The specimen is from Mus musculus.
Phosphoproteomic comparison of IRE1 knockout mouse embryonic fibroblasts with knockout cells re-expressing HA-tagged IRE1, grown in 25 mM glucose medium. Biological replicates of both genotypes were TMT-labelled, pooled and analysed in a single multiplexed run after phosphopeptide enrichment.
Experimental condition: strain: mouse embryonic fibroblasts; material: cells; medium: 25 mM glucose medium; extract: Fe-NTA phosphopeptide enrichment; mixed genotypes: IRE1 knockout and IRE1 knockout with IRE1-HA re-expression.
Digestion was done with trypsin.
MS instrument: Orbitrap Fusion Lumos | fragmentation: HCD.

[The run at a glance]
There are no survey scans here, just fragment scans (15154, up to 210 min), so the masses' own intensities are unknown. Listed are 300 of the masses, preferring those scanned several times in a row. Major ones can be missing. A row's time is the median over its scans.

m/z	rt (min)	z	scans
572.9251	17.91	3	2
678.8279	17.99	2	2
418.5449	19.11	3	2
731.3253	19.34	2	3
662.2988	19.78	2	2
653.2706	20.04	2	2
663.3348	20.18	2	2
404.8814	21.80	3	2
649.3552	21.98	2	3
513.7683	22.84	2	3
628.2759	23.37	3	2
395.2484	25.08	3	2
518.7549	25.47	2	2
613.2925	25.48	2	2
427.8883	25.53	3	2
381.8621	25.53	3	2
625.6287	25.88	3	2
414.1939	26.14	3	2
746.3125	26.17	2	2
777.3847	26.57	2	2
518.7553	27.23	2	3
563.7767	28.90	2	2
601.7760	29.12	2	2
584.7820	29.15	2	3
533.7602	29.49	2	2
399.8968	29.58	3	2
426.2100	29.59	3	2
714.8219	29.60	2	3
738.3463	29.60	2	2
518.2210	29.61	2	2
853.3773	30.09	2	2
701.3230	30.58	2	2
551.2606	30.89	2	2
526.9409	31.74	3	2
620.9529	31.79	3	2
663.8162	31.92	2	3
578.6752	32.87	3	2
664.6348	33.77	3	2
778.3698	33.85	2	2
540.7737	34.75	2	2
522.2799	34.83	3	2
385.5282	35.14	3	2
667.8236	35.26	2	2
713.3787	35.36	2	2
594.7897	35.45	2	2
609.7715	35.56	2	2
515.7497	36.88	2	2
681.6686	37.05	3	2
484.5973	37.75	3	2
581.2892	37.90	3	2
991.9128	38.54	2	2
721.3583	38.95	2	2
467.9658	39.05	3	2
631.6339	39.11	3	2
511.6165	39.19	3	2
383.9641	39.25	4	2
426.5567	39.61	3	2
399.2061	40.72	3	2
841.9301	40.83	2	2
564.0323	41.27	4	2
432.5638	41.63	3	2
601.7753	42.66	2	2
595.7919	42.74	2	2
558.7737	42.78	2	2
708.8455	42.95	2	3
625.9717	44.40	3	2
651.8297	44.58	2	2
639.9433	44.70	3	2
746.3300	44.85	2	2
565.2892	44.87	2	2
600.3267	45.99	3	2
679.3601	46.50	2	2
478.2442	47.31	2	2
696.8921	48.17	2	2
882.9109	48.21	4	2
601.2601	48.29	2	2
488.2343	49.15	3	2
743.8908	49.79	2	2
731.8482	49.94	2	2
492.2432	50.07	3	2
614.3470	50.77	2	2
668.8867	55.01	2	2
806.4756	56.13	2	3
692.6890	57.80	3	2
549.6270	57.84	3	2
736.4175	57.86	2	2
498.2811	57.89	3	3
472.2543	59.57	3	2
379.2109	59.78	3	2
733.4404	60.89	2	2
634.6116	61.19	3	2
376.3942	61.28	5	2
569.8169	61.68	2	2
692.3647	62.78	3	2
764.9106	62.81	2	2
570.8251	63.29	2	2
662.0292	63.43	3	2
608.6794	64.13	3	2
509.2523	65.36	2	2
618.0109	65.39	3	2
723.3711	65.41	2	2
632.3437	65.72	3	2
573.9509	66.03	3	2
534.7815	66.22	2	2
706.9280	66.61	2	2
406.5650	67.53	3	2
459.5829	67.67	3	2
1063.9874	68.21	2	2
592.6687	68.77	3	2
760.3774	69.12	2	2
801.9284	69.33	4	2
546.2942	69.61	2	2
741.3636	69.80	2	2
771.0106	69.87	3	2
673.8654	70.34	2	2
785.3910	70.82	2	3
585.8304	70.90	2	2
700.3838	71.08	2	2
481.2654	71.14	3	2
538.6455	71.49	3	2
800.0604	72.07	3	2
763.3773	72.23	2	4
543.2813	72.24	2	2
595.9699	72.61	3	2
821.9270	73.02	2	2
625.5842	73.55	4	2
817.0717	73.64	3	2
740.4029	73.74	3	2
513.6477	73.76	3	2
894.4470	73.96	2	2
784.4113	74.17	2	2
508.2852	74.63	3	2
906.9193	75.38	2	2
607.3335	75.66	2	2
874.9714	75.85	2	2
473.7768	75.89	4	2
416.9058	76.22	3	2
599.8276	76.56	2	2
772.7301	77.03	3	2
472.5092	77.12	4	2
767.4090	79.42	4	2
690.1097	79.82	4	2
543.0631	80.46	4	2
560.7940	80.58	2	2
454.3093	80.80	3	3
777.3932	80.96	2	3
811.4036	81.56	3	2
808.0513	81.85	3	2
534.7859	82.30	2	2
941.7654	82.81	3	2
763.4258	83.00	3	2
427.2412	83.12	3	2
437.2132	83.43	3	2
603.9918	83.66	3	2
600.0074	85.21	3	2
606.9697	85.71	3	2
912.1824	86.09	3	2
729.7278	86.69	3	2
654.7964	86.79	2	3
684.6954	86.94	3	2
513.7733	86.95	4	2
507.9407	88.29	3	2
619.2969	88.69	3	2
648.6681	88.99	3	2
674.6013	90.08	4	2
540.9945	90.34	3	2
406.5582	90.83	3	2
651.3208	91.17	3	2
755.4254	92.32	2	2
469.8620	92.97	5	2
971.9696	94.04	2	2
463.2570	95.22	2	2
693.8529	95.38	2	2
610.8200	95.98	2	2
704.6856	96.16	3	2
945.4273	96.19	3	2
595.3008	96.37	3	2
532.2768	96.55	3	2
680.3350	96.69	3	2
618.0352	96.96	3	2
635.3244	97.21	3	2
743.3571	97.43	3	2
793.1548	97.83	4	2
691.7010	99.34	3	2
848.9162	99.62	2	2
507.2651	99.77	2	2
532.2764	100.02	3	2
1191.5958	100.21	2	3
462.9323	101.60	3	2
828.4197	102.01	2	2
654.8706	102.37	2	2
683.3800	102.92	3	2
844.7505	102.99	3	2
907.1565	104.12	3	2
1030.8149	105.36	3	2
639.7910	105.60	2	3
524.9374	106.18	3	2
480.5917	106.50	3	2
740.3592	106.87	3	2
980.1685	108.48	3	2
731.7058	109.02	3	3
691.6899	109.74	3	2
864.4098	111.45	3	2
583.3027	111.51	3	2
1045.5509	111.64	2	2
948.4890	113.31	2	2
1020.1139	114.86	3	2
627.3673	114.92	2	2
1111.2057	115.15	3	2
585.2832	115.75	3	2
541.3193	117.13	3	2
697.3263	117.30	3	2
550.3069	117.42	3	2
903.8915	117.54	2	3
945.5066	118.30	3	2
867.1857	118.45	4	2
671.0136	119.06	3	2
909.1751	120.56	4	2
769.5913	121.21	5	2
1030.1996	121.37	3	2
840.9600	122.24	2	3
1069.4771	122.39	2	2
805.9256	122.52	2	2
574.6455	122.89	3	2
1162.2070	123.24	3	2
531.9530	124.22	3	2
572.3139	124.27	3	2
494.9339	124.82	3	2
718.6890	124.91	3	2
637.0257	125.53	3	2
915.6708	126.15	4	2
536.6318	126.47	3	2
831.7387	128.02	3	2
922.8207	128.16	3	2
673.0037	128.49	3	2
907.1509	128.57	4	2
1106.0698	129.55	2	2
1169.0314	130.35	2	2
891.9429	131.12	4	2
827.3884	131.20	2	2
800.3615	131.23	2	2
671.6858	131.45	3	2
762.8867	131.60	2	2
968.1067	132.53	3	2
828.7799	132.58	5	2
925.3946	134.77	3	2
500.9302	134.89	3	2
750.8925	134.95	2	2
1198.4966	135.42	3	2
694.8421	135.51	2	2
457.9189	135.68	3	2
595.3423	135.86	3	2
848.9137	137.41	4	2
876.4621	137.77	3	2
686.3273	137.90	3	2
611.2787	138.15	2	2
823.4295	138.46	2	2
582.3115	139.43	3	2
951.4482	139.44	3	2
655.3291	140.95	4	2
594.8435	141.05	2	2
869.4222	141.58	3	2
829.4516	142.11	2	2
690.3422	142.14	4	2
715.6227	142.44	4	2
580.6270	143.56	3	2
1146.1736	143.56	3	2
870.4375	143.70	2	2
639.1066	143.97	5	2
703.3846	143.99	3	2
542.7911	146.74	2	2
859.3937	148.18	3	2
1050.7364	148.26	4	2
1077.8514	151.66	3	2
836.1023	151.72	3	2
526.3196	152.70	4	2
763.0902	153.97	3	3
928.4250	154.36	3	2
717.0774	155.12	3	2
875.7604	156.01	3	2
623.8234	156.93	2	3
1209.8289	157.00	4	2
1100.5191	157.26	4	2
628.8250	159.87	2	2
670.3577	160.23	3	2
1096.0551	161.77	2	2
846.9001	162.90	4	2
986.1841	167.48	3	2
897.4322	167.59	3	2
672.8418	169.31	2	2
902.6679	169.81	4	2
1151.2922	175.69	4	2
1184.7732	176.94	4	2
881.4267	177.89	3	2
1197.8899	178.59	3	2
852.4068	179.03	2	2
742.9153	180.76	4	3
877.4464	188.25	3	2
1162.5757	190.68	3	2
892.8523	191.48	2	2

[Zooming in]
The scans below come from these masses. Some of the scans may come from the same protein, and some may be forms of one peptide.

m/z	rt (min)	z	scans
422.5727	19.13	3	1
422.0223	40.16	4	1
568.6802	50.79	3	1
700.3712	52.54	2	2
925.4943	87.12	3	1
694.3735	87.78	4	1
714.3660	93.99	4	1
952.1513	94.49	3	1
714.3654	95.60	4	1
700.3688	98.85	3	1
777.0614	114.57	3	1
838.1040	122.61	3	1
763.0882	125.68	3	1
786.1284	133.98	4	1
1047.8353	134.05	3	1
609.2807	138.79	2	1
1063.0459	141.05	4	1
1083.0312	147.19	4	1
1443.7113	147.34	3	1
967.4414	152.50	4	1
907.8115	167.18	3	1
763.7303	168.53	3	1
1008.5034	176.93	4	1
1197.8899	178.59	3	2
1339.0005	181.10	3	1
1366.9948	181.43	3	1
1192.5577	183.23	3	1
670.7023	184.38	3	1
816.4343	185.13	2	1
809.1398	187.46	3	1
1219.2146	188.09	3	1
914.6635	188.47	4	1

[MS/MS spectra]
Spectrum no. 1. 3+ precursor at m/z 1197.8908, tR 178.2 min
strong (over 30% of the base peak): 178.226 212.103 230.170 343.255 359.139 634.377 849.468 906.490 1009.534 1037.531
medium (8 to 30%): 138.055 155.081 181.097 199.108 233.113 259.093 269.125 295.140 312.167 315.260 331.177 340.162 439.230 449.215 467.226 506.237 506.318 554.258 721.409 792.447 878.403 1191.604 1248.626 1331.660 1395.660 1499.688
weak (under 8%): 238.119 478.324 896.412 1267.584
Labelled peaks: 233.11 = y2 +VD; 1499.69 = y16; 343.26 = b1 +(+229.16)-L; 506.32 = b2 +Y; 634.38 = b3 +Q; 721.41 = b4 +S; 792.45 = b5 +A; 849.47 = b6 +G; 906.49 = b7 +G; 1037.53 = b8 +M; 1191.60 = b10 +PG; 1248.63 = b11 +G; 1395.66 = b12 +M(+15.99); 1331.66 = b12-64; 315.26 = a1; 478.32 = a2; 1009.53 = a8; 155.08 = internal-PG; 181.10 = internal-PT-18; 199.11 = internal-PT; 212.10 = internal-PGG; 259.09 = internal-EE; 269.13 = internal-PGGG; 340.16 = internal-PGGGA; 359.14 = internal-PGGM(+15.99); 467.23 = internal-PPSGGA; 230.17 = intact tag
Call: (+229.16)-LYQSAGGMPGGM(+15.99)PGGFPGGGAPPSGGASSGPTIEEVD
Estimated confidence: high, 90%

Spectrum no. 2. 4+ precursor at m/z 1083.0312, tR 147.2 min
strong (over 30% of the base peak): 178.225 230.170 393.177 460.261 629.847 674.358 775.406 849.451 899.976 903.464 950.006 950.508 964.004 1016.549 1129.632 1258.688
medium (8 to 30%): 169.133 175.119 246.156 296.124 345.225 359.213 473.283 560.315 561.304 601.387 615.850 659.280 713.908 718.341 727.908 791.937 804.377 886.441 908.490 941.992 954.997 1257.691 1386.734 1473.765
Labelled peaks: 175.12 = y1 +R; 246.16 = y2 +A; 345.23 = y3 +V; 473.28 = y5 +GA; 560.32 = y6 +S; 674.36 = y7 +N; 775.41 = y8 +T; 903.46 = y9 +Q; 1016.55 = y10 +L; 1129.63 = y11 +L; 1257.69 = y12 +Q; 1386.73 = y13 +E; 1473.77 = y14 +S; 359.21 = b1 +(+229.16)-E; 460.26 = b2 +T; 804.38 = b5 +PSC(+57.02); 1258.69 = b7 +PK(+229.16); 629.85 = b7(2+); 727.91 = b9(2+) +PV; 791.94 = b10(2+) +Q; 849.45 = b11(2+) +D; 899.98 = b12(2+) +T; 964.00 = b13(2+) +Q; 886.44 = y9-17; 955.00 = b13-18(2+); 230.17 = intact tag
Call: (+229.16)-ETPSC(+57.02)PK(+229.16)PVQDTQPPES(+79.97)PVENSEQLLQTNSGAVAR
Estimated confidence: high, 95%

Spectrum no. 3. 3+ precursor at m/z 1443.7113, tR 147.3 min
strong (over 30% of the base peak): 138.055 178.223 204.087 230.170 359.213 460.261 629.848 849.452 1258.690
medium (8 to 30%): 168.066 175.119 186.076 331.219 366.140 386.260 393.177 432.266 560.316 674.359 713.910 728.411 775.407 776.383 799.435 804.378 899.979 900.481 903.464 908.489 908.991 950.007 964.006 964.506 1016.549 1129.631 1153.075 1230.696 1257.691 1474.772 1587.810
Same neutral mass as scan 2, in a different charge state and at about the same time. The peaks in common include that scan's y1, y6, y7, y8, y9, y10, y11 and y12.
Labelled peaks: 175.12 = y1 +R; 560.32 = y6; 674.36 = y7 +N; 775.41 = y8 +T; 903.46 = y9 +Q; 1016.55 = y10 +L; 1129.63 = y11 +L; 1257.69 = y12 +Q; 1587.81 = y15 +NSE; 359.21 = b1 +(+229.16)-E; 460.26 = b2 +T; 804.38 = b5 +PSC(+57.02); 1258.69 = b7 +PK(+229.16); 629.85 = b7(2+); 849.45 = b11(2+); 899.98 = b12(2+) +T; 964.01 = b13(2+) +Q; 1153.08 = y22-98(2+); 331.22 = a1; 432.27 = a2; 776.38 = a5; 1230.70 = a7; 799.44 = internal-PSC(+57.02)PK(+229.16); 230.17 = intact tag; 900.48 = b12(2+) 13C; 964.51 = b13(2+) 13C
Call: (+229.16)-ETPSC(+57.02)PK(+229.16)PVQDTQPPES(+79.97)PVENSEQLLQTNSGAVAR
Estimated confidence: high, 85%
Runners-up: other, very low, 15%

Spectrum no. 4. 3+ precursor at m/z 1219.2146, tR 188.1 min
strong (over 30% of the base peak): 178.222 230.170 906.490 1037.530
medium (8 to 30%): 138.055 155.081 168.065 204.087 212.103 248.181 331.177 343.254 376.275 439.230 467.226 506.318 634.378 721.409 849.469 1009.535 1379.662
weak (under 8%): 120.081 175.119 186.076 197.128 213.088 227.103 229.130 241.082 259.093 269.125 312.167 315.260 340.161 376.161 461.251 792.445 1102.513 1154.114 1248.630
Labelled peaks: 343.25 = b1 +(+229.16)-L; 506.32 = b2 +Y; 634.38 = b3 +Q; 721.41 = b4 +S; 792.45 = b5 +A; 849.47 = b6 +G; 906.49 = b7 +G; 1037.53 = b8 +M; 1248.63 = b11 +PGG; 1379.66 = b12 +M; 315.26 = a1; 1009.54 = a8; 212.10 = internal-PGG; 269.13 = internal-PGGG; 340.16 = internal-PGGGA; 467.23 = internal-PPSGGA; 120.08 = F immonium; 230.17 = intact tag
Call: (+229.16)-LYQSAGGMPGGMPGGFPGGGAPPSGGASS(+79.97)GPTIEEVD
Estimated confidence: very low, 30%
Runners-up: (+229.16)-LYQSAGGMPGGMPGGFPGGGAPPSGGAS(+79.97)SGPTIEEVD, very low, 25%; (+229.16)-LYQSAGGMPGGMPGGFPGGGAPPS(+79.97)GGASSGPTIEEVD, very low, 20%; (+229.16)-LYQSAGGMPGGMPGGFPGGGAPPSGGASSGPT(+79.97)IEEVD, very low, 15%
The fragments leave the site open.

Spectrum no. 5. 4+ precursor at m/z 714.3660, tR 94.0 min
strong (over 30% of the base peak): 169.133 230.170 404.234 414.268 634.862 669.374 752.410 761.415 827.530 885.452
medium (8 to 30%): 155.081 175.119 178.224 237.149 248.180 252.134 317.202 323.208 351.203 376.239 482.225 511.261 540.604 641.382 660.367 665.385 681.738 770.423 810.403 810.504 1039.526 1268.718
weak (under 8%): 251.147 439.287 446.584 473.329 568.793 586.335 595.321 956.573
Labelled peaks: 175.12 = y1 +R; 827.53 = y5; 414.27 = y5(2+); 956.57 = y6 +E; 586.34 = y8(2+) +SQ; 1268.72 = y9 +P; 634.86 = y9(2+); 810.40 = y12(2+) +PSS(+79.97); 540.60 = y12(3+); 317.20 = b1 +(+229.16)-S; 404.23 = b2 +S; 669.37 = b5 +PPA; 770.42 = b6 +T; 885.45 = b7 +D; 1039.53 = b9 +PG; 810.50 = y5-17; 761.42 = y12-98(2+); 752.41 = b6-18; 376.24 = a2; 641.38 = a5; 155.08 = internal-PG; 252.13 = internal-PGP; 351.20 = internal-PGPV; 482.23 = internal-PPATD; 230.17 = intact tag
Call: (+229.16)-SSPPATDPGPVPSS(+79.97)PSQEPPTK(+229.16)R
Estimated confidence: moderate, 80%
Runners-up: (+229.16)-SSPPATDPGPVPS(+79.97)SPSQEPPTK(+229.16)R, very low, 15%
The fragments leave the site open.

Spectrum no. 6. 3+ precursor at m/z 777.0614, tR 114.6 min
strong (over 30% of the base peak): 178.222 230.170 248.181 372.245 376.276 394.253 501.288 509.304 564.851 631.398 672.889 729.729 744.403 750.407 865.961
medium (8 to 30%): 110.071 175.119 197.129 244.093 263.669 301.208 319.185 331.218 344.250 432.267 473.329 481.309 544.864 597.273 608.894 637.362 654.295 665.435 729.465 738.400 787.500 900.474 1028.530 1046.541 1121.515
Labelled peaks: 376.28 = y1 +K(+229.16); 631.40 = y4 +PAS; 787.50 = y5 +R; 394.25 = y5(2+); 564.85 = y8(2+) +LLD; 672.89 = y10(2+) +TD; 865.96 = y14(2+); 331.22 = b1 +(+229.16)-T; 432.27 = b2 +T; 900.47 = y15-98(2+); 501.29 = b3-98; 744.40 = prec-98(3+); 230.17 = intact tag
Call: (+229.16)-TTS(+79.97)PSSDTDLLDRPASK(+229.16)
Estimated confidence: very high, 98%

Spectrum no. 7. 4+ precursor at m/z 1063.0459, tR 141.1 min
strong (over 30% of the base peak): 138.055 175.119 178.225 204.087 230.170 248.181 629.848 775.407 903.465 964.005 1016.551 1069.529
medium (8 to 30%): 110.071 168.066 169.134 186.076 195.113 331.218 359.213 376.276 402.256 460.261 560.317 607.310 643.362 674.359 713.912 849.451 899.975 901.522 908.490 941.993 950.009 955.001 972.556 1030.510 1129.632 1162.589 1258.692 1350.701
Against scan 2, this peptide measures about 79.94 Da lighter. Shared peaks include scan 2's b13(2+), y1, y6, y7, y8, y9, y10 and y11.
Labelled peaks: 175.12 = y1 +R; 560.32 = y6; 674.36 = y7 +N; 775.41 = y8 +T; 903.47 = y9 +Q; 1016.55 = y10 +L; 1129.63 = y11 +L; 359.21 = b1 +(+229.16)-E; 460.26 = b2 +T; 1258.69 = b7; 629.85 = b7(2+); 849.45 = b11(2+); 899.98 = b12(2+) +T; 964.01 = b13(2+) +Q; 955.00 = b13-18(2+); 331.22 = a1; 195.11 = internal-PP; 607.31 = internal-PPESPV; 230.17 = intact tag
Call: (+229.16)-ETPSC(+57.02)PK(+229.16)PVQDTQPPESPVENSEQLLQTNSGAVAR
Estimated confidence: high, 90%

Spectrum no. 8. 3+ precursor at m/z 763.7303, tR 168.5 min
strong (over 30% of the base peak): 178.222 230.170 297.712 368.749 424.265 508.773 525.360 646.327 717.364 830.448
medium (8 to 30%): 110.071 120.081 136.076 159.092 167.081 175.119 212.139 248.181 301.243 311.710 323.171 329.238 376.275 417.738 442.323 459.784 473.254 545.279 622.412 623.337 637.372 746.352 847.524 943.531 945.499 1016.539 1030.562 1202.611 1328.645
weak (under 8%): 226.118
Labelled peaks: 175.12 = y1 +R; 545.28 = y5; 646.33 = y6 +T; 717.36 = y7 +A; 830.45 = y8 +L; 943.53 = y9 +I; 1030.56 = y10 +S; 1202.61 = y12 +GD; 329.24 = b1 +(+229.16)-V; 442.32 = b2 +L; 623.34 = b3 +T(+79.97); 945.50 = b6 +PPQ; 1016.54 = b7 +A; 525.36 = b3-98; 622.41 = b4-98; 847.52 = b6-98; 1328.65 = b11-18; 301.24 = a1; 226.12 = internal-PQ; 323.17 = internal-PPQ; 230.17 = intact tag
Call: (+229.16)-VLT(+79.97)PPQAAGDSILATGANQR
Estimated confidence: very high, 99%

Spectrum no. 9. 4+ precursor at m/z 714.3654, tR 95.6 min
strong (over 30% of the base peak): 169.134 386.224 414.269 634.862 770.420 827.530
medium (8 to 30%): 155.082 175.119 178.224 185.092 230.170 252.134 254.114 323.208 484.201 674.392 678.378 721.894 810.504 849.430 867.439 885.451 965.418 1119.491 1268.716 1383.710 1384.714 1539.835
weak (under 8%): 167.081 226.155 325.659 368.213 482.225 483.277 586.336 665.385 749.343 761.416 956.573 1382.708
Labelled peaks: 175.12 = y1 +R; 827.53 = y5; 414.27 = y5(2+); 956.57 = y6 +E; 586.34 = y8(2+) +SQ; 1268.72 = y9 +P; 634.86 = y9(2+); 678.38 = y10(2+) +S; 721.89 = y11(2+) +S; 1539.84 = y12 +P; 770.42 = y12(2+); 484.20 = b2 +(+229.16)-SS(+79.97); 749.34 = b5 +PPA; 965.42 = b7 +TD; 1119.49 = b9 +PG; 810.50 = y5-17; 761.42 = y12-18(2+); 386.22 = b2-98; 483.28 = b3-98; 867.44 = b7-98; 155.08 = internal-PG; 167.08 = internal-PS-18; 185.09 = internal-PS; 252.13 = internal-PGP; 482.23 = internal-PPATD; 230.17 = intact tag
Call: (+229.16)-SS(+79.97)PPATDPGPVPSSPSQEPPTK(+229.16)R
Estimated confidence: low, 60%
Runners-up: (+229.16)-S(+79.97)SPPATDPGPVPSSPSQEPPTK(+229.16)R, low, 40%
The fragments leave the site open.

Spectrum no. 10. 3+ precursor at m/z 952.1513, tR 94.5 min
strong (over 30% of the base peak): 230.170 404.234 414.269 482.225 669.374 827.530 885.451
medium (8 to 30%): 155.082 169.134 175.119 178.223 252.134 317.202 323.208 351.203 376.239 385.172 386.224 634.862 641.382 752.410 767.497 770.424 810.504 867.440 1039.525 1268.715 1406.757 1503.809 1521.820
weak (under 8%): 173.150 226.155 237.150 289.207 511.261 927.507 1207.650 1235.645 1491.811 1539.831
Labelled peaks: 175.12 = y1 +R; 827.53 = y5; 414.27 = y5(2+); 1268.72 = y9; 634.86 = y9(2+); 317.20 = b1 +(+229.16)-S; 404.23 = b2 +S; 669.37 = b5 +PPA; 770.42 = b6 +T; 885.45 = b7 +D; 1039.53 = b9 +PG; 1235.65 = b11 +PV; 810.50 = y5-17; 1521.82 = y12-98; 386.22 = b2-18; 752.41 = b6-18; 867.44 = b7-18; 289.21 = a1; 376.24 = a2; 641.38 = a5; 1207.65 = a11; 155.08 = internal-PG; 252.13 = internal-PGP; 351.20 = internal-PGPV; 385.17 = internal-PATD; 482.23 = internal-PPATD; 230.17 = intact tag
Call: (+229.16)-SSPPATDPGPVPSS(+79.97)PSQEPPTK(+229.16)R
Estimated confidence: moderate, 80%
Runners-up: (+229.16)-SSPPATDPGPVPS(+79.97)SPSQEPPTK(+229.16)R, very low, 10%
The fragments leave the site open.

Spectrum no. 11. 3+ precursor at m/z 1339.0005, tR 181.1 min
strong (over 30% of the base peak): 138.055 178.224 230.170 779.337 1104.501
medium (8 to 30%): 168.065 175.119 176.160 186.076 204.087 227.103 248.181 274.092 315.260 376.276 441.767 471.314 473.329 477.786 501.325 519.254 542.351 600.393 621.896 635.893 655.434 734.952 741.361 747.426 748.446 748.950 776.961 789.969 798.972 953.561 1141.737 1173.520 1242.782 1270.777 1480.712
Labelled peaks: 175.12 = y1 +R; 519.25 = y4 +SQE; 779.34 = y6 +ME; 1104.50 = y9 +PID; 471.31 = b2 +(+229.16)-LQ; 542.35 = b3 +A; 655.43 = b4 +L; 1141.74 = b6 +K(+229.16)E; 1270.78 = b7 +E; 635.89 = b7(2+); 748.45 = b9(2+) +PQ; 798.97 = b10(2+) +T; 1173.52 = y10-98; 1480.71 = y13-98; 789.97 = b10-18(2+); 315.26 = a1; 1242.78 = a7; 600.39 = internal-LK(+229.16)E; 230.17 = intact tag; 748.95 = b9(2+) 13C
Call: (+229.16)-LQALK(+229.16)EEPQTVPEMPGETPPLS(+79.97)PIDMESQER
Estimated confidence: high, 90%

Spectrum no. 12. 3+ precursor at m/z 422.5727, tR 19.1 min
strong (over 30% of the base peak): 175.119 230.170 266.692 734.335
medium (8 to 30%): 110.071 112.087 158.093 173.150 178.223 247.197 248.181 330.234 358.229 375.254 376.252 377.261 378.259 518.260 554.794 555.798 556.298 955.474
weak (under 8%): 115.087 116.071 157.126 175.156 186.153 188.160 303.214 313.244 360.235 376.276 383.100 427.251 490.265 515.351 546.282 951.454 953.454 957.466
Labelled peaks: 376.28 = y1 +K(+229.16); 266.69 = y2(2+) +R; 490.27 = y6(2+); 358.23 = b2 +(+229.16)-GA; 734.34 = b5 +SC(+57.02)E; 515.35 = y2-17; 427.25 = b3-18; 330.23 = a2; 112.09 = R-17 immonium; 230.17 = intact tag
Call: (+229.16)-GASC(+57.02)ERK(+229.16)
Estimated confidence: very high, 98%

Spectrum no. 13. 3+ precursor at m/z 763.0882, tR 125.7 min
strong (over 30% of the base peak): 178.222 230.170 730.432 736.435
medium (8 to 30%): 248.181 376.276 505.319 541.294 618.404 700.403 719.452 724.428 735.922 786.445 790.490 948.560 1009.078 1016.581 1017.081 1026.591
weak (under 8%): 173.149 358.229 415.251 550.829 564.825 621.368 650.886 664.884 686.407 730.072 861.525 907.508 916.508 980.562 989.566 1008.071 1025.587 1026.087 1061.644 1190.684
Labelled peaks: 376.28 = y1 +K(+229.16); 505.32 = y2 +E; 618.40 = y3 +L; 719.45 = y4 +T; 790.49 = y5 +A; 861.53 = y6 +A; 948.56 = y7 +S; 1061.64 = y8 +L; 1190.68 = y9 +E; 415.25 = b2 +(+229.16)-GQ; 541.29 = b4-98; 564.83 = b7-98(2+); 621.37 = b8-98(2+); 664.88 = b9-98(2+); 700.40 = b10-98(2+); 735.92 = b11-98(2+); 786.45 = b12-98(2+); 907.51 = b14-98(2+); 730.43 = prec-98(3+); 230.17 = intact tag
Call: (+229.16)-GQGS(+79.97)TK(+229.16)ELSAATLEK(+229.16)
Estimated confidence: high, 90%
Runners-up: (+229.16)-GQGST(+79.97)K(+229.16)ELSAATLEK(+229.16), very low, 10%
The fragments leave the site open.

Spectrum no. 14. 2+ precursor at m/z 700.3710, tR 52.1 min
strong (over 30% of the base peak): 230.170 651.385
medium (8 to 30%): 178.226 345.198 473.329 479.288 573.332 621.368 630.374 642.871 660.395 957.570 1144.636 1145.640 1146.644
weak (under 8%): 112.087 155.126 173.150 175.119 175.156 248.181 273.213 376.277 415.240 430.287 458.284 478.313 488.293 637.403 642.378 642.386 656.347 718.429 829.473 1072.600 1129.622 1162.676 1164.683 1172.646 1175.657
Labelled peaks: 175.12 = y1 +R; 345.20 = b1 +(+229.16)-D; 458.28 = b2 +I; 957.57 = y6-98; 479.29 = y6-98(2+); 656.35 = b4-98; 430.29 = a2; 651.39 = prec-98(2+); 112.09 = R-17 immonium; 230.17 = intact tag
Call: (+229.16)-DIS(+79.97)ENK(+229.16)R
Estimated confidence: very high, 98%

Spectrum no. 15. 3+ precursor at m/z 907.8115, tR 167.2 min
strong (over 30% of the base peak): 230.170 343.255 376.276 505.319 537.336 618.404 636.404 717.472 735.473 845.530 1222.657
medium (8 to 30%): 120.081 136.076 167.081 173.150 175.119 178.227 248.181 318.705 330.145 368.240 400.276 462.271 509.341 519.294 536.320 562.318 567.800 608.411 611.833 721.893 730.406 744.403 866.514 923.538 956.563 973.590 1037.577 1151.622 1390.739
Labelled peaks: 376.28 = y1 +K(+229.16); 505.32 = y2 +E; 618.40 = y3 +I; 717.47 = y4 +V; 845.53 = y5 +Q; 973.59 = y6 +Q; 343.26 = b1 +(+229.16)-L; 400.28 = b2 +G; 537.34 = b3 +H; 636.40 = b4 +V; 318.71 = b4(2+); 735.47 = b5 +V; 368.24 = b5(2+); 866.51 = b6 +M; 923.54 = b7 +G; 462.27 = b7(2+); 1037.58 = b8 +N; 519.29 = b8(2+); 1151.62 = b9 +N; 1222.66 = b10 +A; 611.83 = b10(2+); 956.56 = y6-17; 567.80 = b9-17(2+); 1390.74 = b12-98; 744.40 = b13-98(2+); 509.34 = a3; 608.41 = a4; 136.08 = Y immonium; 230.17 = intact tag
Call: (+229.16)-LGHVVMGNNAVS(+79.97)PYQQVIEK(+229.16)
Estimated confidence: very high, 99%

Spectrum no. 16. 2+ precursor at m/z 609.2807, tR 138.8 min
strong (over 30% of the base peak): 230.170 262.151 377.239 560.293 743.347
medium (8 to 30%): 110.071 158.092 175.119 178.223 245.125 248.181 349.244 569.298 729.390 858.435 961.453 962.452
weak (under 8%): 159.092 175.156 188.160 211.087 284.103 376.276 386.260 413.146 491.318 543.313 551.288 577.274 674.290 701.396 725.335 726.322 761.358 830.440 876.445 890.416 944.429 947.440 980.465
Labelled peaks: 175.12 = y1 +R; 262.15 = y2 +S; 577.27 = y4 +WE; 377.24 = b1 +(+229.16)-F; 158.09 = y1-17; 245.13 = y2-17; 743.35 = y6-98; 543.31 = b3-98; 729.39 = b4-98; 858.44 = b5-98; 349.24 = a1; 560.29 = prec-98(2+); 159.09 = W immonium; 230.17 = intact tag
Call: (+229.16)-FPS(+79.97)WESR
Estimated confidence: very high, 99%

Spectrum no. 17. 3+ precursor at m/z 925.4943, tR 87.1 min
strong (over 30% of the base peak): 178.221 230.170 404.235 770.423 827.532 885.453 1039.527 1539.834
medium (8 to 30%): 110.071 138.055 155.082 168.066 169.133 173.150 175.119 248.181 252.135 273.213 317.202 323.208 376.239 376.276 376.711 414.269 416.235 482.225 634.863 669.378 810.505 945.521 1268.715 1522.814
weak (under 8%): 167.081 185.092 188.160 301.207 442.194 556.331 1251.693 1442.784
Labelled peaks: 175.12 = y1 +R; 827.53 = y5; 414.27 = y5(2+); 1268.72 = y9; 634.86 = y9(2+); 1442.78 = y11 +SS; 1539.83 = y12 +P; 945.52 = y16(2+); 317.20 = b1 +(+229.16)-S; 404.24 = b2 +S; 669.38 = b5 +PPA; 770.42 = b6 +T; 885.45 = b7 +D; 1039.53 = b9 +PG; 810.51 = y5-17; 1251.69 = y9-17; 1522.81 = y12-17; 376.24 = a2; 155.08 = internal-PG; 167.08 = internal-SP-18; 185.09 = internal-SP; 252.14 = internal-PGP; 442.19 = internal-PSQE; 482.23 = internal-PPATD; 230.17 = intact tag
Call: (+229.16)-SSPPATDPGPVPSSPSQEPPTK(+229.16)R
Estimated confidence: very high, 99%

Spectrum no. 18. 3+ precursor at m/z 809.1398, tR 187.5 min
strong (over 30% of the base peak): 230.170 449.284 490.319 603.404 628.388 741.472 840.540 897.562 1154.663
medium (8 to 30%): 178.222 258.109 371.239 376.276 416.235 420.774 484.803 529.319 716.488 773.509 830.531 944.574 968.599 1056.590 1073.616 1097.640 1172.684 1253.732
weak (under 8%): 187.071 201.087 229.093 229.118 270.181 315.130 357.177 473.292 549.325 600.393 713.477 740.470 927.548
Labelled peaks: 376.28 = y1 +K(+229.16); 490.32 = y2 +N; 603.40 = y3 +I; 716.49 = y4 +I; 773.51 = y5 +G; 830.53 = y6 +G; 944.57 = y7 +N; 1073.62 = y8 +E; 1172.68 = y9 +V; 416.24 = b2 +(+229.16)-AD; 529.32 = b3 +L; 628.39 = b4 +V; 741.47 = b5 +I; 840.54 = b6 +V; 897.56 = b7 +G; 968.60 = b8 +A; 1097.64 = b9 +E; 1154.66 = b10 +G; 1253.73 = b11 +V; 473.29 = y2-17; 927.55 = y7-17; 1056.59 = y8-17; 600.39 = a4; 713.48 = a5; 187.07 = internal-EG; 201.09 = internal-AE; 229.09 = internal-NGG; 229.12 = internal-DL; 258.11 = internal-GAE; 270.18 = internal-IVG; 315.13 = internal-GAEG; 357.18 = internal-VGAE; 230.17 = intact tag
Call: (+229.16)-ADLVIVGAEGVVENGGIINK(+229.16)
Estimated confidence: very high, 99%

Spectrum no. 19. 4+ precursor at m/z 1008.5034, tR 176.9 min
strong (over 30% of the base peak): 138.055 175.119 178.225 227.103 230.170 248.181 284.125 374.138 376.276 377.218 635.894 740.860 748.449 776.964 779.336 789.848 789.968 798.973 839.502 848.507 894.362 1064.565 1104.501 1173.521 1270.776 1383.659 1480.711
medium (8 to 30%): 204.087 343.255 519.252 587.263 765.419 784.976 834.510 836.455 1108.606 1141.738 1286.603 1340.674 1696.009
Against scan 11, this peptide measures about 16.00 Da heavier. Shared peaks include that scan's b7, b7(2+), b9(2+), b10(2+), y1, y4, y6 and y9.
Labelled peaks: 175.12 = y1 +R; 519.25 = y4 +SQE; 779.34 = y6 +ME; 894.36 = y7 +D; 1104.50 = y9 +PI; 789.85 = y13(2+); 343.26 = b1 +(+229.16)-L; 1141.74 = b6; 1270.78 = b7 +E; 635.89 = b7(2+); 748.45 = b9(2+) +PQ; 798.97 = b10(2+) +T; 1696.01 = b11 +V; 848.51 = b11(2+); 1173.52 = y10-98; 587.26 = y10-98(2+); 1286.60 = y11-98; 1383.66 = y12-98; 1480.71 = y13-98; 740.86 = y13-98(2+); 789.97 = b10-18(2+); 839.50 = b11-18(2+); 227.10 = internal-EP; 284.13 = internal-PGE; 374.14 = internal-PEM(+15.99); 230.17 = intact tag
Call: (+229.16)-LQALK(+229.16)EEPQTVPEM(+15.99)PGETPPLS(+79.97)PIDMESQER
Estimated confidence: very high, 98%

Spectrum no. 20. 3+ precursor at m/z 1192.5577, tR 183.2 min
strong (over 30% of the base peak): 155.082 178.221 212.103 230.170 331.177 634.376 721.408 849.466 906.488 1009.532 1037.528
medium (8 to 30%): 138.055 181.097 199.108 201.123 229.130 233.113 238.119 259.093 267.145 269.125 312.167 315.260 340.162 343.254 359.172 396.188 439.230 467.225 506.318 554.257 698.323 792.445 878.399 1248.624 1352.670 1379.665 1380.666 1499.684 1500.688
Compared with scan 1, this peptide measures about 16.00 Da lighter. Recurring here: that scan's b4, b5, b6, b7, b8, b11, y2 and y16. Shifted by that mass: that scan's b12 to 1379.67.
Labelled peaks: 233.11 = y2 +VD; 1499.68 = y16; 343.25 = b1 +(+229.16)-L; 506.32 = b2 +Y; 634.38 = b3 +Q; 721.41 = b4 +S; 792.45 = b5 +A; 849.47 = b6 +G; 906.49 = b7 +G; 1037.53 = b8 +M; 1248.62 = b11 +PGG; 1379.67 = b12 +M; 315.26 = a1; 1009.53 = a8; 155.08 = internal-PG; 181.10 = internal-PT-18; 199.11 = internal-PT; 212.10 = internal-PGG; 259.09 = internal-EE; 269.13 = internal-PGGG; 340.16 = internal-PGGGA; 359.17 = internal-PGGF; 396.19 = internal-PPSGG; 467.23 = internal-PPSGGA; 230.17 = intact tag; 1380.67 = b12 13C; 1500.69 = y16 13C
Call: (+229.16)-LYQSAGGMPGGMPGGFPGGGAPPSGGASSGPTIEEVD
Estimated confidence: high, 90%

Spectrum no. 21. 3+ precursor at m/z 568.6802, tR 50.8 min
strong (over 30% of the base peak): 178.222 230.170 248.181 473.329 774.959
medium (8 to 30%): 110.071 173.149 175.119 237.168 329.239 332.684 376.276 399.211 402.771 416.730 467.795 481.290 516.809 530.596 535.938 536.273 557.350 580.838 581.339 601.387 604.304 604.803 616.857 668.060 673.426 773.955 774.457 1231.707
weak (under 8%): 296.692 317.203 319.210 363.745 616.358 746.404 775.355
Labelled peaks: 376.28 = y1 +K(+229.16); 473.33 = y2 +P; 237.17 = y2(2+); 601.39 = y4 +GA; 481.29 = b5(2+); 516.81 = b6(2+) +A; 580.84 = b8(2+) +AG; 1231.71 = b9 +A; 616.36 = b9(2+); 230.17 = intact tag
Call: (+229.16)-TK(+229.16)GSEAAGAPK(+229.16)
Estimated confidence: very high, 99%

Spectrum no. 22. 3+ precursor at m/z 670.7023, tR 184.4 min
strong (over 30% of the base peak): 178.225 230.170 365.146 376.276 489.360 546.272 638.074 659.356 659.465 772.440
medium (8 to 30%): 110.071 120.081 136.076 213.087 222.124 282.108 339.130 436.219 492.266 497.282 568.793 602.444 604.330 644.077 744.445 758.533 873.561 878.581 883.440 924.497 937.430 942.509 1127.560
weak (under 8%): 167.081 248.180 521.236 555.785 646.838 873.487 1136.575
Labelled peaks: 376.28 = y1 +K(+229.16); 489.36 = y2 +L; 602.44 = y3 +L; 659.47 = y4 +G; 758.53 = y5 +V; 873.56 = y6 +D; 546.27 = b3 +(+229.16)-NSD; 659.36 = b4 +L; 772.44 = b5 +L; 873.49 = b6 +T; 942.51 = b7-98; 744.45 = a5; 213.09 = internal-PD; 230.17 = intact tag
Call: (+229.16)-NSDLLTS(+79.97)PDVGLLK(+229.16)
Estimated confidence: very high, 98%

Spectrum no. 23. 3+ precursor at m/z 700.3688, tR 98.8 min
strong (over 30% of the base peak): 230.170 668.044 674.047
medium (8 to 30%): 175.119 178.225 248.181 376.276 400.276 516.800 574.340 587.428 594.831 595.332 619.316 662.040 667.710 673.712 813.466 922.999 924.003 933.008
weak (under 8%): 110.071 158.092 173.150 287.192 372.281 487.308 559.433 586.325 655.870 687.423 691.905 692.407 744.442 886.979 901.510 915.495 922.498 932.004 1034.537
Labelled peaks: 175.12 = y1 +R; 619.32 = y6; 594.83 = y9(2+) +PK(+229.16)D; 287.19 = b1 +(+229.16)-G; 400.28 = b2 +L; 487.31 = b3 +S; 574.34 = b4 +S; 687.42 = b5 +L; 744.44 = b6 +G; 158.09 = y1-17; 813.47 = b7-98; 691.91 = b10-98(2+); 372.28 = a2; 667.71 = prec-98(3+); 230.17 = intact tag; 595.33 = y9(2+) 13C; 692.41 = b10-98(2+) 13C
Call: (+229.16)-GLSSLGS(+79.97)PK(+229.16)DSQGTAR
Estimated confidence: very high, 99%

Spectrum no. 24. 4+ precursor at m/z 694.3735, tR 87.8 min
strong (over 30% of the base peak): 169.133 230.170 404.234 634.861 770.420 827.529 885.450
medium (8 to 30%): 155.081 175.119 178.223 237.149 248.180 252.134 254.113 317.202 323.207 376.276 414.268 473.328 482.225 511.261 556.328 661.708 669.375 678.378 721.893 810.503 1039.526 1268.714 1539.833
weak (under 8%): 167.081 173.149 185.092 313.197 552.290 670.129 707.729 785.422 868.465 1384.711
The same neutral mass as scan 17, in a different charge state. Shared peaks include scan 17's b7, b9, y1, y5, y5(2+), y9, y9(2+) and y12.
Labelled peaks: 175.12 = y1 +R; 827.53 = y5; 414.27 = y5(2+); 1268.71 = y9; 634.86 = y9(2+); 678.38 = y10(2+) +S; 721.89 = y11(2+) +S; 1539.83 = y12 +P; 317.20 = b1 +(+229.16)-S; 404.23 = b2 +S; 669.38 = b5 +PPA; 770.42 = b6 +T; 885.45 = b7 +D; 1039.53 = b9 +PG; 810.50 = y5-17; 155.08 = internal-PG; 167.08 = internal-SP-18; 185.09 = internal-SP; 252.13 = internal-PGP; 482.23 = internal-PPATD; 230.17 = intact tag
Call: (+229.16)-SSPPATDPGPVPSSPSQEPPTK(+229.16)R
Estimated confidence: very high, 99%

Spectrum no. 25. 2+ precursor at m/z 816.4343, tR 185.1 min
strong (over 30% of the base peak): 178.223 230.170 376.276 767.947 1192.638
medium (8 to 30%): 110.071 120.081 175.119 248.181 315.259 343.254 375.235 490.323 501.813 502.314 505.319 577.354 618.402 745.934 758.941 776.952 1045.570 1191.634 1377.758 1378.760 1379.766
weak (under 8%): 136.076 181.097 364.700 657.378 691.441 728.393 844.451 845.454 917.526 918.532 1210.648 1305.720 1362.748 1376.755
Labelled peaks: 175.12 = y1 +R; 375.24 = y3 +TV; 343.25 = b1 +(+229.16)-I; 490.32 = b2 +F; 577.35 = b3 +S; 844.45 = y8-98; 1191.63 = y11-98; 917.53 = b7-98; 315.26 = a1; 120.08 = F immonium; 230.17 = intact tag; 918.53 = b7-98 13C
Call: (+229.16)-IFSLS(+79.97)GTLETVR
Estimated confidence: moderate, 70%
Runners-up: (+229.16)-IFSLSGT(+79.97)LETVR, very low, 30%
The fragments leave the site open.

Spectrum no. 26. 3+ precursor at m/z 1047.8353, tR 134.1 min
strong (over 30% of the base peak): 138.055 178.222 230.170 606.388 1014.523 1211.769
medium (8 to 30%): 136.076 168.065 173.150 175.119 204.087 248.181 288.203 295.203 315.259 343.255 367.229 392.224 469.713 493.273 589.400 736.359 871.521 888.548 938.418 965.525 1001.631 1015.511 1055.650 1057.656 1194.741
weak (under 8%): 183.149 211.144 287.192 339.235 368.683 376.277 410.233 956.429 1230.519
Labelled peaks: 175.12 = y1 +R; 589.40 = y3 +GK(+229.16); 295.20 = y3(2+); 888.55 = y6 +GLE; 1001.63 = y7 +L; 1211.77 = y9 +PL; 606.39 = y9(2+); 367.23 = b1 +(+229.16)-H; 871.52 = y6-17; 1194.74 = y9-17; 493.27 = b3-98; 736.36 = b6-98; 368.68 = b6-98(2+); 938.42 = b8-98; 469.71 = b8-98(2+); 1230.52 = b10-98; 339.24 = a1; 183.15 = internal-PL-28; 211.14 = internal-PL; 136.08 = Y immonium; 230.17 = intact tag
Call: (+229.16)-HGS(+79.97)GADSDYENTQSGDPLLGLEGK(+229.16)R
Estimated confidence: high, 85%
Runners-up: other, very low, 15%

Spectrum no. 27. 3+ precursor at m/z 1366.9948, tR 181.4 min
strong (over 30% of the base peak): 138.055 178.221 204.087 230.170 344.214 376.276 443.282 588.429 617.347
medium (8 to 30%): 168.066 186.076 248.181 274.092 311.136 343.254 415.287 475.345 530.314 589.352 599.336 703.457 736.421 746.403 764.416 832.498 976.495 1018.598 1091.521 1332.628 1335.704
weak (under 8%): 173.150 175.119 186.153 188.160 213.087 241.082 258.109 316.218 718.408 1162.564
Labelled peaks: 376.28 = y1 +K(+229.16); 475.35 = y2 +V; 588.43 = y3 +I; 703.46 = y4 +D; 832.50 = y5 +E; 1018.60 = y7 +SV; 344.21 = b1 +(+229.16)-N; 443.28 = b2 +V; 530.31 = b3 +S; 617.35 = b4 +S; 764.42 = b5 +F; 976.50 = b7 +PD; 1091.52 = b8 +D; 1162.56 = b9 +A; 599.34 = b4-18; 746.40 = b5-18; 1332.63 = b11-98; 316.22 = a1; 415.29 = a2; 589.35 = a4; 736.42 = a5; 213.09 = internal-PD; 258.11 = internal-QE; 230.17 = intact tag
Call: (+229.16)-NVSSFPDDATS(+79.97)PLQENRNNQGTVNWSVEDIVK(+229.16)
Estimated confidence: moderate, 70%
Runners-up: (+229.16)-NVSSFPDDAT(+79.97)SPLQENRNNQGTVNWSVEDIVK(+229.16), very low, 10%; (+229.16)-NVSSFPDDATSPLQENRNNQGT(+79.97)VNWSVEDIVK(+229.16), very low, 10%
The fragments leave the site open.

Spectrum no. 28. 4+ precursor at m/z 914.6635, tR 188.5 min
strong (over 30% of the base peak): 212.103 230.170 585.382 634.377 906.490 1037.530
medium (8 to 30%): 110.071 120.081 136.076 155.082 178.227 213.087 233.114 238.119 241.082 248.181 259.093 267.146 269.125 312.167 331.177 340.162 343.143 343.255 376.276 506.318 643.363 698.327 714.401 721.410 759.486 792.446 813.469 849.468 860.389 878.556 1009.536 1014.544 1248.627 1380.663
Labelled peaks: 233.11 = y2 +VD; 343.26 = b1 +(+229.16)-L; 506.32 = b2 +Y; 634.38 = b3 +Q; 721.41 = b4 +S; 792.45 = b5 +A; 849.47 = b6 +G; 906.49 = b7 +G; 1037.53 = b8 +M; 1248.63 = b11 +PGG; 1009.54 = a8; 212.10 = internal-PGG; 269.13 = internal-PGGG; 340.16 = internal-PGGGA; 343.14 = internal-GGMP; 120.08 = F immonium; 136.08 = Y immonium; 230.17 = intact tag
Call: (+229.16)-LYQSAGGMPGGMPGGFPGGGAPPSGGASS(+79.97)GPTIEEVD
Estimated confidence: very low, 25%
Runners-up: (+229.16)-LYQSAGGMPGGMPGGFPGGGAPPSGGAS(+79.97)SGPTIEEVD, very low, 25%; (+229.16)-LYQSAGGMPGGMPGGFPGGGAPPS(+79.97)GGASSGPTIEEVD, very low, 20%; (+229.16)-LYQSAGGMPGGMPGGFPGGGAPPSGGASSGPT(+79.97)IEEVD, very low, 15%
The fragments leave the site open.

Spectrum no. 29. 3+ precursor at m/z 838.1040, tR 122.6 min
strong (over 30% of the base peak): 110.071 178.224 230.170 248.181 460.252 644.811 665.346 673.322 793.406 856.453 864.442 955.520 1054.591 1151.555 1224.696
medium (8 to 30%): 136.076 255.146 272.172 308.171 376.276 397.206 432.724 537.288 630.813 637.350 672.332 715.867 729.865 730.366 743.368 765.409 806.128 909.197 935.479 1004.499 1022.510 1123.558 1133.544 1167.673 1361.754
Labelled peaks: 272.17 = y2 +PR; 460.25 = y4 +TS; 672.33 = y6 +PD; 743.37 = y7 +A; 856.45 = y8 +I; 955.52 = y9 +V; 1054.59 = y10 +V; 1167.67 = y11 +L; 1224.70 = y12 +G; 1361.75 = y13 +H; 537.29 = b3 +(+229.16)-SGY; 665.35 = b4 +Q; 793.41 = b5 +Q; 864.44 = b6 +A; 935.48 = b7 +A; 1022.51 = b8 +S; 1151.56 = b9 +E; 644.81 = b10(2+) +H; 673.32 = b11(2+) +G; 729.87 = b12(2+) +L; 255.15 = y2-17; 1004.50 = b8-18; 1133.54 = b9-18; 637.35 = a4; 765.41 = a5; 1123.56 = a9; 308.17 = internal-HGL; 397.21 = internal-IAPD; 110.07 = H immonium; 136.08 = Y immonium; 230.17 = intact tag; 730.37 = b12(2+) 13C
Call: (+229.16)-SGYQQAASEHGLVVIAPDTSPR
Estimated confidence: very high, 99%

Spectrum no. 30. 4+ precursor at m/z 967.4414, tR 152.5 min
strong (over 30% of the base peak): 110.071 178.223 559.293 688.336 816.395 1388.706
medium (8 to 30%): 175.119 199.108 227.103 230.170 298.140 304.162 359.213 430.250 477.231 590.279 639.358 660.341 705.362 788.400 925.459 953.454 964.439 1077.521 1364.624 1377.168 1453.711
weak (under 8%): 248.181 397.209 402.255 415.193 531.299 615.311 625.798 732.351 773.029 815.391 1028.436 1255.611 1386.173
Labelled peaks: 175.12 = y1 +R; 304.16 = y2 +E; 1028.44 = y8; 359.21 = b1 +(+229.16)-E; 430.25 = b2 +A; 559.29 = b3 +E; 688.34 = b4 +E; 816.40 = b5 +Q; 953.45 = b6 +H; 477.23 = b6(2+); 590.28 = b8(2+) +PE; 625.80 = b9(2+) +A; 732.35 = b11(2+) +VN; 415.19 = y3-18; 615.31 = y5-64; 964.44 = y8-64; 1077.52 = y9-64; 1388.71 = y12-64; 402.26 = a2; 531.30 = a3; 660.34 = a4; 788.40 = a5; 925.46 = a6; 199.11 = internal-PT; 227.10 = internal-PE; 298.14 = internal-PEA; 397.21 = internal-PEAV; 110.07 = H immonium; 230.17 = intact tag
Call: (+229.16)-EAEEQHPEAVNWEDRPST(+79.97)PTILGYEVM(+15.99)EER
Estimated confidence: low, 45%
Runners-up: (+229.16)-EAEEQHPEAVNWEDRPS(+79.97)TPTILGYEVM(+15.99)EER, very low, 20%; (+229.16)-EAEEQHPEAVNWEDRPSTPT(+79.97)ILGYEVM(+15.99)EER, very low, 15%; other, very low, 20%
The fragments leave the site open.

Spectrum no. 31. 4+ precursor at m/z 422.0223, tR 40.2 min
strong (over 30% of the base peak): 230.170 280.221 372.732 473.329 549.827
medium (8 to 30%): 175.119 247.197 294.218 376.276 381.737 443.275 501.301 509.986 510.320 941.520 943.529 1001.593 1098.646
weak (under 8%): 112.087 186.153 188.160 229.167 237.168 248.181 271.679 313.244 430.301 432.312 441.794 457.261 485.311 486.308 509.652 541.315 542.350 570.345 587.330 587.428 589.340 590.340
Labelled peaks: 376.28 = y1 +K(+229.16); 473.33 = y2 +P; 237.17 = y2(2+); 1001.59 = y7; 501.30 = y7(2+); 1098.65 = y8 +P; 549.83 = y8(2+); 587.43 = b1 +(+229.16)-K(+229.16); 294.22 = b1(2+); 441.79 = b4(2+) +PPT; 485.31 = b5(2+) +S; 541.32 = y8-17(2+); 112.09 = R-17 immonium; 230.17 = intact tag
Call: (+229.16)-K(+229.16)PPTSSRPK(+229.16)
Estimated confidence: very high, 99%

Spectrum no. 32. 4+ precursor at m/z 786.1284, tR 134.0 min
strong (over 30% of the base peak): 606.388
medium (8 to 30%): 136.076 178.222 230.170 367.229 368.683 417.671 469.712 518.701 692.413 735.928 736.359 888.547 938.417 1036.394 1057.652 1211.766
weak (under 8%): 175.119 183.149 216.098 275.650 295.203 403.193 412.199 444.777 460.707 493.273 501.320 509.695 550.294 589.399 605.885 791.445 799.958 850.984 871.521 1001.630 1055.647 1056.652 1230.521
Same neutral mass as scan 26, in a different charge state and at about the same time. Shared peaks include scan 26's b1, y1, y3, y3(2+), y6, y7, y9 and y9(2+).
Labelled peaks: 175.12 = y1 +R; 589.40 = y3 +GK(+229.16); 295.20 = y3(2+); 888.55 = y6 +GLE; 444.78 = y6(2+); 1001.63 = y7 +L; 501.32 = y7(2+); 1211.77 = y9 +PL; 606.39 = y9(2+); 692.41 = y11(2+) +GD; 735.93 = y12(2+) +S; 799.96 = y13(2+) +Q; 367.23 = b1 +(+229.16)-H; 417.67 = b6(2+); 1036.39 = b8 +SD; 518.70 = b8(2+); 871.52 = y6-17; 791.45 = y13-17(2+); 493.27 = b3-98; 550.29 = b4-98; 275.65 = b4-98(2+); 736.36 = b6-98; 368.68 = b6-98(2+); 412.20 = b7-98(2+); 938.42 = b8-98; 469.71 = b8-98(2+); 509.70 = b8-18(2+); 1230.52 = b10-98; 216.10 = internal-NT; 136.08 = Y immonium; 230.17 = intact tag
Call: (+229.16)-HGS(+79.97)GADSDYENTQSGDPLLGLEGK(+229.16)R
Estimated confidence: very high, 99%

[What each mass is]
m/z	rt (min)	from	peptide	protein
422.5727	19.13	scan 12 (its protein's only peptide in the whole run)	(+229.16)-GASC(+57.02)ERK(+229.16)	Cutc (rests on one peptide)
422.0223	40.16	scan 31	(+229.16)-K(+229.16)PPTSSRPK(+229.16)	Surf6
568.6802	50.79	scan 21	(+229.16)-TK(+229.16)GSEAAGAPK(+229.16)	Surf6
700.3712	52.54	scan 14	(+229.16)-DIS(+79.97)ENK(+229.16)R	Hspa8
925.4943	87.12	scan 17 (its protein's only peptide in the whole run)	(+229.16)-SSPPATDPGPVPSSPSQEPPTK(+229.16)R	Ubxn1 (rests on one peptide)
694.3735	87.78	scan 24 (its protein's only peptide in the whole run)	(+229.16)-SSPPATDPGPVPSSPSQEPPTK(+229.16)R	Ubxn1 (rests on one peptide)
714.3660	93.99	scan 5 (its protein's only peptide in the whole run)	(+229.16)-SSPPATDPGPVPSS(+79.97)PSQEPPTK(+229.16)R (site uncertain)	Ubxn1 (rests on one peptide)
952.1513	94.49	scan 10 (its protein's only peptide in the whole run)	(+229.16)-SSPPATDPGPVPSS(+79.97)PSQEPPTK(+229.16)R (site uncertain)	Ubxn1 (rests on one peptide)
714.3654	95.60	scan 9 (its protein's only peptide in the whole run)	(+229.16)-SS(+79.97)PPATDPGPVPSSPSQEPPTK(+229.16)R (site uncertain)	Ubxn1 (rests on one peptide)
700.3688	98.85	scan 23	(+229.16)-GLSSLGS(+79.97)PK(+229.16)DSQGTAR	Surf6
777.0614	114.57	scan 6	(+229.16)-TTS(+79.97)PSSDTDLLDRPASK(+229.16)	Phf12
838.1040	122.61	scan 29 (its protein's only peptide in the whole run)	(+229.16)-SGYQQAASEHGLVVIAPDTSPR	Esd (rests on one peptide)
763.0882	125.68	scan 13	(+229.16)-GQGS(+79.97)TK(+229.16)ELSAATLEK(+229.16) (site uncertain)	Surf6
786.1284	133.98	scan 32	(+229.16)-HGS(+79.97)GADSDYENTQSGDPLLGLEGK(+229.16)R	Git1
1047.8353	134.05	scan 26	(+229.16)-HGS(+79.97)GADSDYENTQSGDPLLGLEGK(+229.16)R	Git1
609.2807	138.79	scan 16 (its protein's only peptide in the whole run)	(+229.16)-FPS(+79.97)WESR	Plekhh1 (or a close relative) (rests on one peptide)
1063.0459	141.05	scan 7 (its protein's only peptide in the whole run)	(+229.16)-ETPSC(+57.02)PK(+229.16)PVQDTQPPESPVENSEQLLQTNSGAVAR	Mavs (rests on one peptide)
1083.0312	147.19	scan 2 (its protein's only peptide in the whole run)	(+229.16)-ETPSC(+57.02)PK(+229.16)PVQDTQPPES(+79.97)PVENSEQLLQTNSGAVAR	Mavs (rests on one peptide)
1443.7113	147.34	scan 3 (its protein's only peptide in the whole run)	(+229.16)-ETPSC(+57.02)PK(+229.16)PVQDTQPPES(+79.97)PVENSEQLLQTNSGAVAR	Mavs (rests on one peptide)
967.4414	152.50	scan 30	(+229.16)-EAEEQHPEAVNWEDRPST(+79.97)PTILGYEVM(+15.99)EER (site uncertain)	Snx16
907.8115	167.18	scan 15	(+229.16)-LGHVVMGNNAVS(+79.97)PYQQVIEK(+229.16)	Eif3e
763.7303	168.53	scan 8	(+229.16)-VLT(+79.97)PPQAAGDSILATGANQR	Phf12
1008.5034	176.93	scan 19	(+229.16)-LQALK(+229.16)EEPQTVPEM(+15.99)PGETPPLS(+79.97)PIDMESQER	Jun
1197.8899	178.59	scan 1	(+229.16)-LYQSAGGMPGGM(+15.99)PGGFPGGGAPPSGGASSGPTIEEVD	Hspa8
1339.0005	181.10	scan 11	(+229.16)-LQALK(+229.16)EEPQTVPEMPGETPPLS(+79.97)PIDMESQER	Jun
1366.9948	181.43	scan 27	(+229.16)-NVSSFPDDATS(+79.97)PLQENRNNQGTVNWSVEDIVK(+229.16) (site uncertain)	Kpna2
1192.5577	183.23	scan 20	(+229.16)-LYQSAGGMPGGMPGGFPGGGAPPSGGASSGPTIEEVD	Hspa8
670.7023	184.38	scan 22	(+229.16)-NSDLLTS(+79.97)PDVGLLK(+229.16)	Jun
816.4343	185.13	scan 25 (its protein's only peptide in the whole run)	(+229.16)-IFSLS(+79.97)GTLETVR (site uncertain)	Poldip2 (rests on one peptide)
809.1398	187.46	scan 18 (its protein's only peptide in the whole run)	(+229.16)-ADLVIVGAEGVVENGGIINK(+229.16)	Eif2b1 (rests on one peptide)
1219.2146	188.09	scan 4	(+229.16)-LYQSAGGMPGGMPGGFPGGGAPPSGGASS(+79.97)GPTIEEVD (site uncertain)	Hspa8
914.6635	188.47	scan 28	(+229.16)-LYQSAGGMPGGMPGGFPGGGAPPSGGASS(+79.97)GPTIEEVD (site uncertain)	Hspa8

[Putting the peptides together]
- Scans 1, 4, 14, 20 and 28: 2 peptides of Heat shock cognate 71 kDa protein (Hspa8, P63017). These scans cover residues 252-258 and 610-646 of its 646 residues.
- Scans 6 and 8: 2 peptides of PHD finger protein 12 (Phf12, Q5SPL2). These scans cover residues 129-145 and 668-687 of its 1003 residues.
- Scans 11, 19 and 22: 2 peptides of Transcription factor Jun (Jun, P05627). These scans cover residues 57-70 and 225-255 of its 334 residues.
- Scans 13, 21, 23 and 31: 4 peptides of Surfeit locus protein 6 (Surf6, P70279). These scans cover residues 35-45, 73-81, 91-106 and 128-142 of its 355 residues.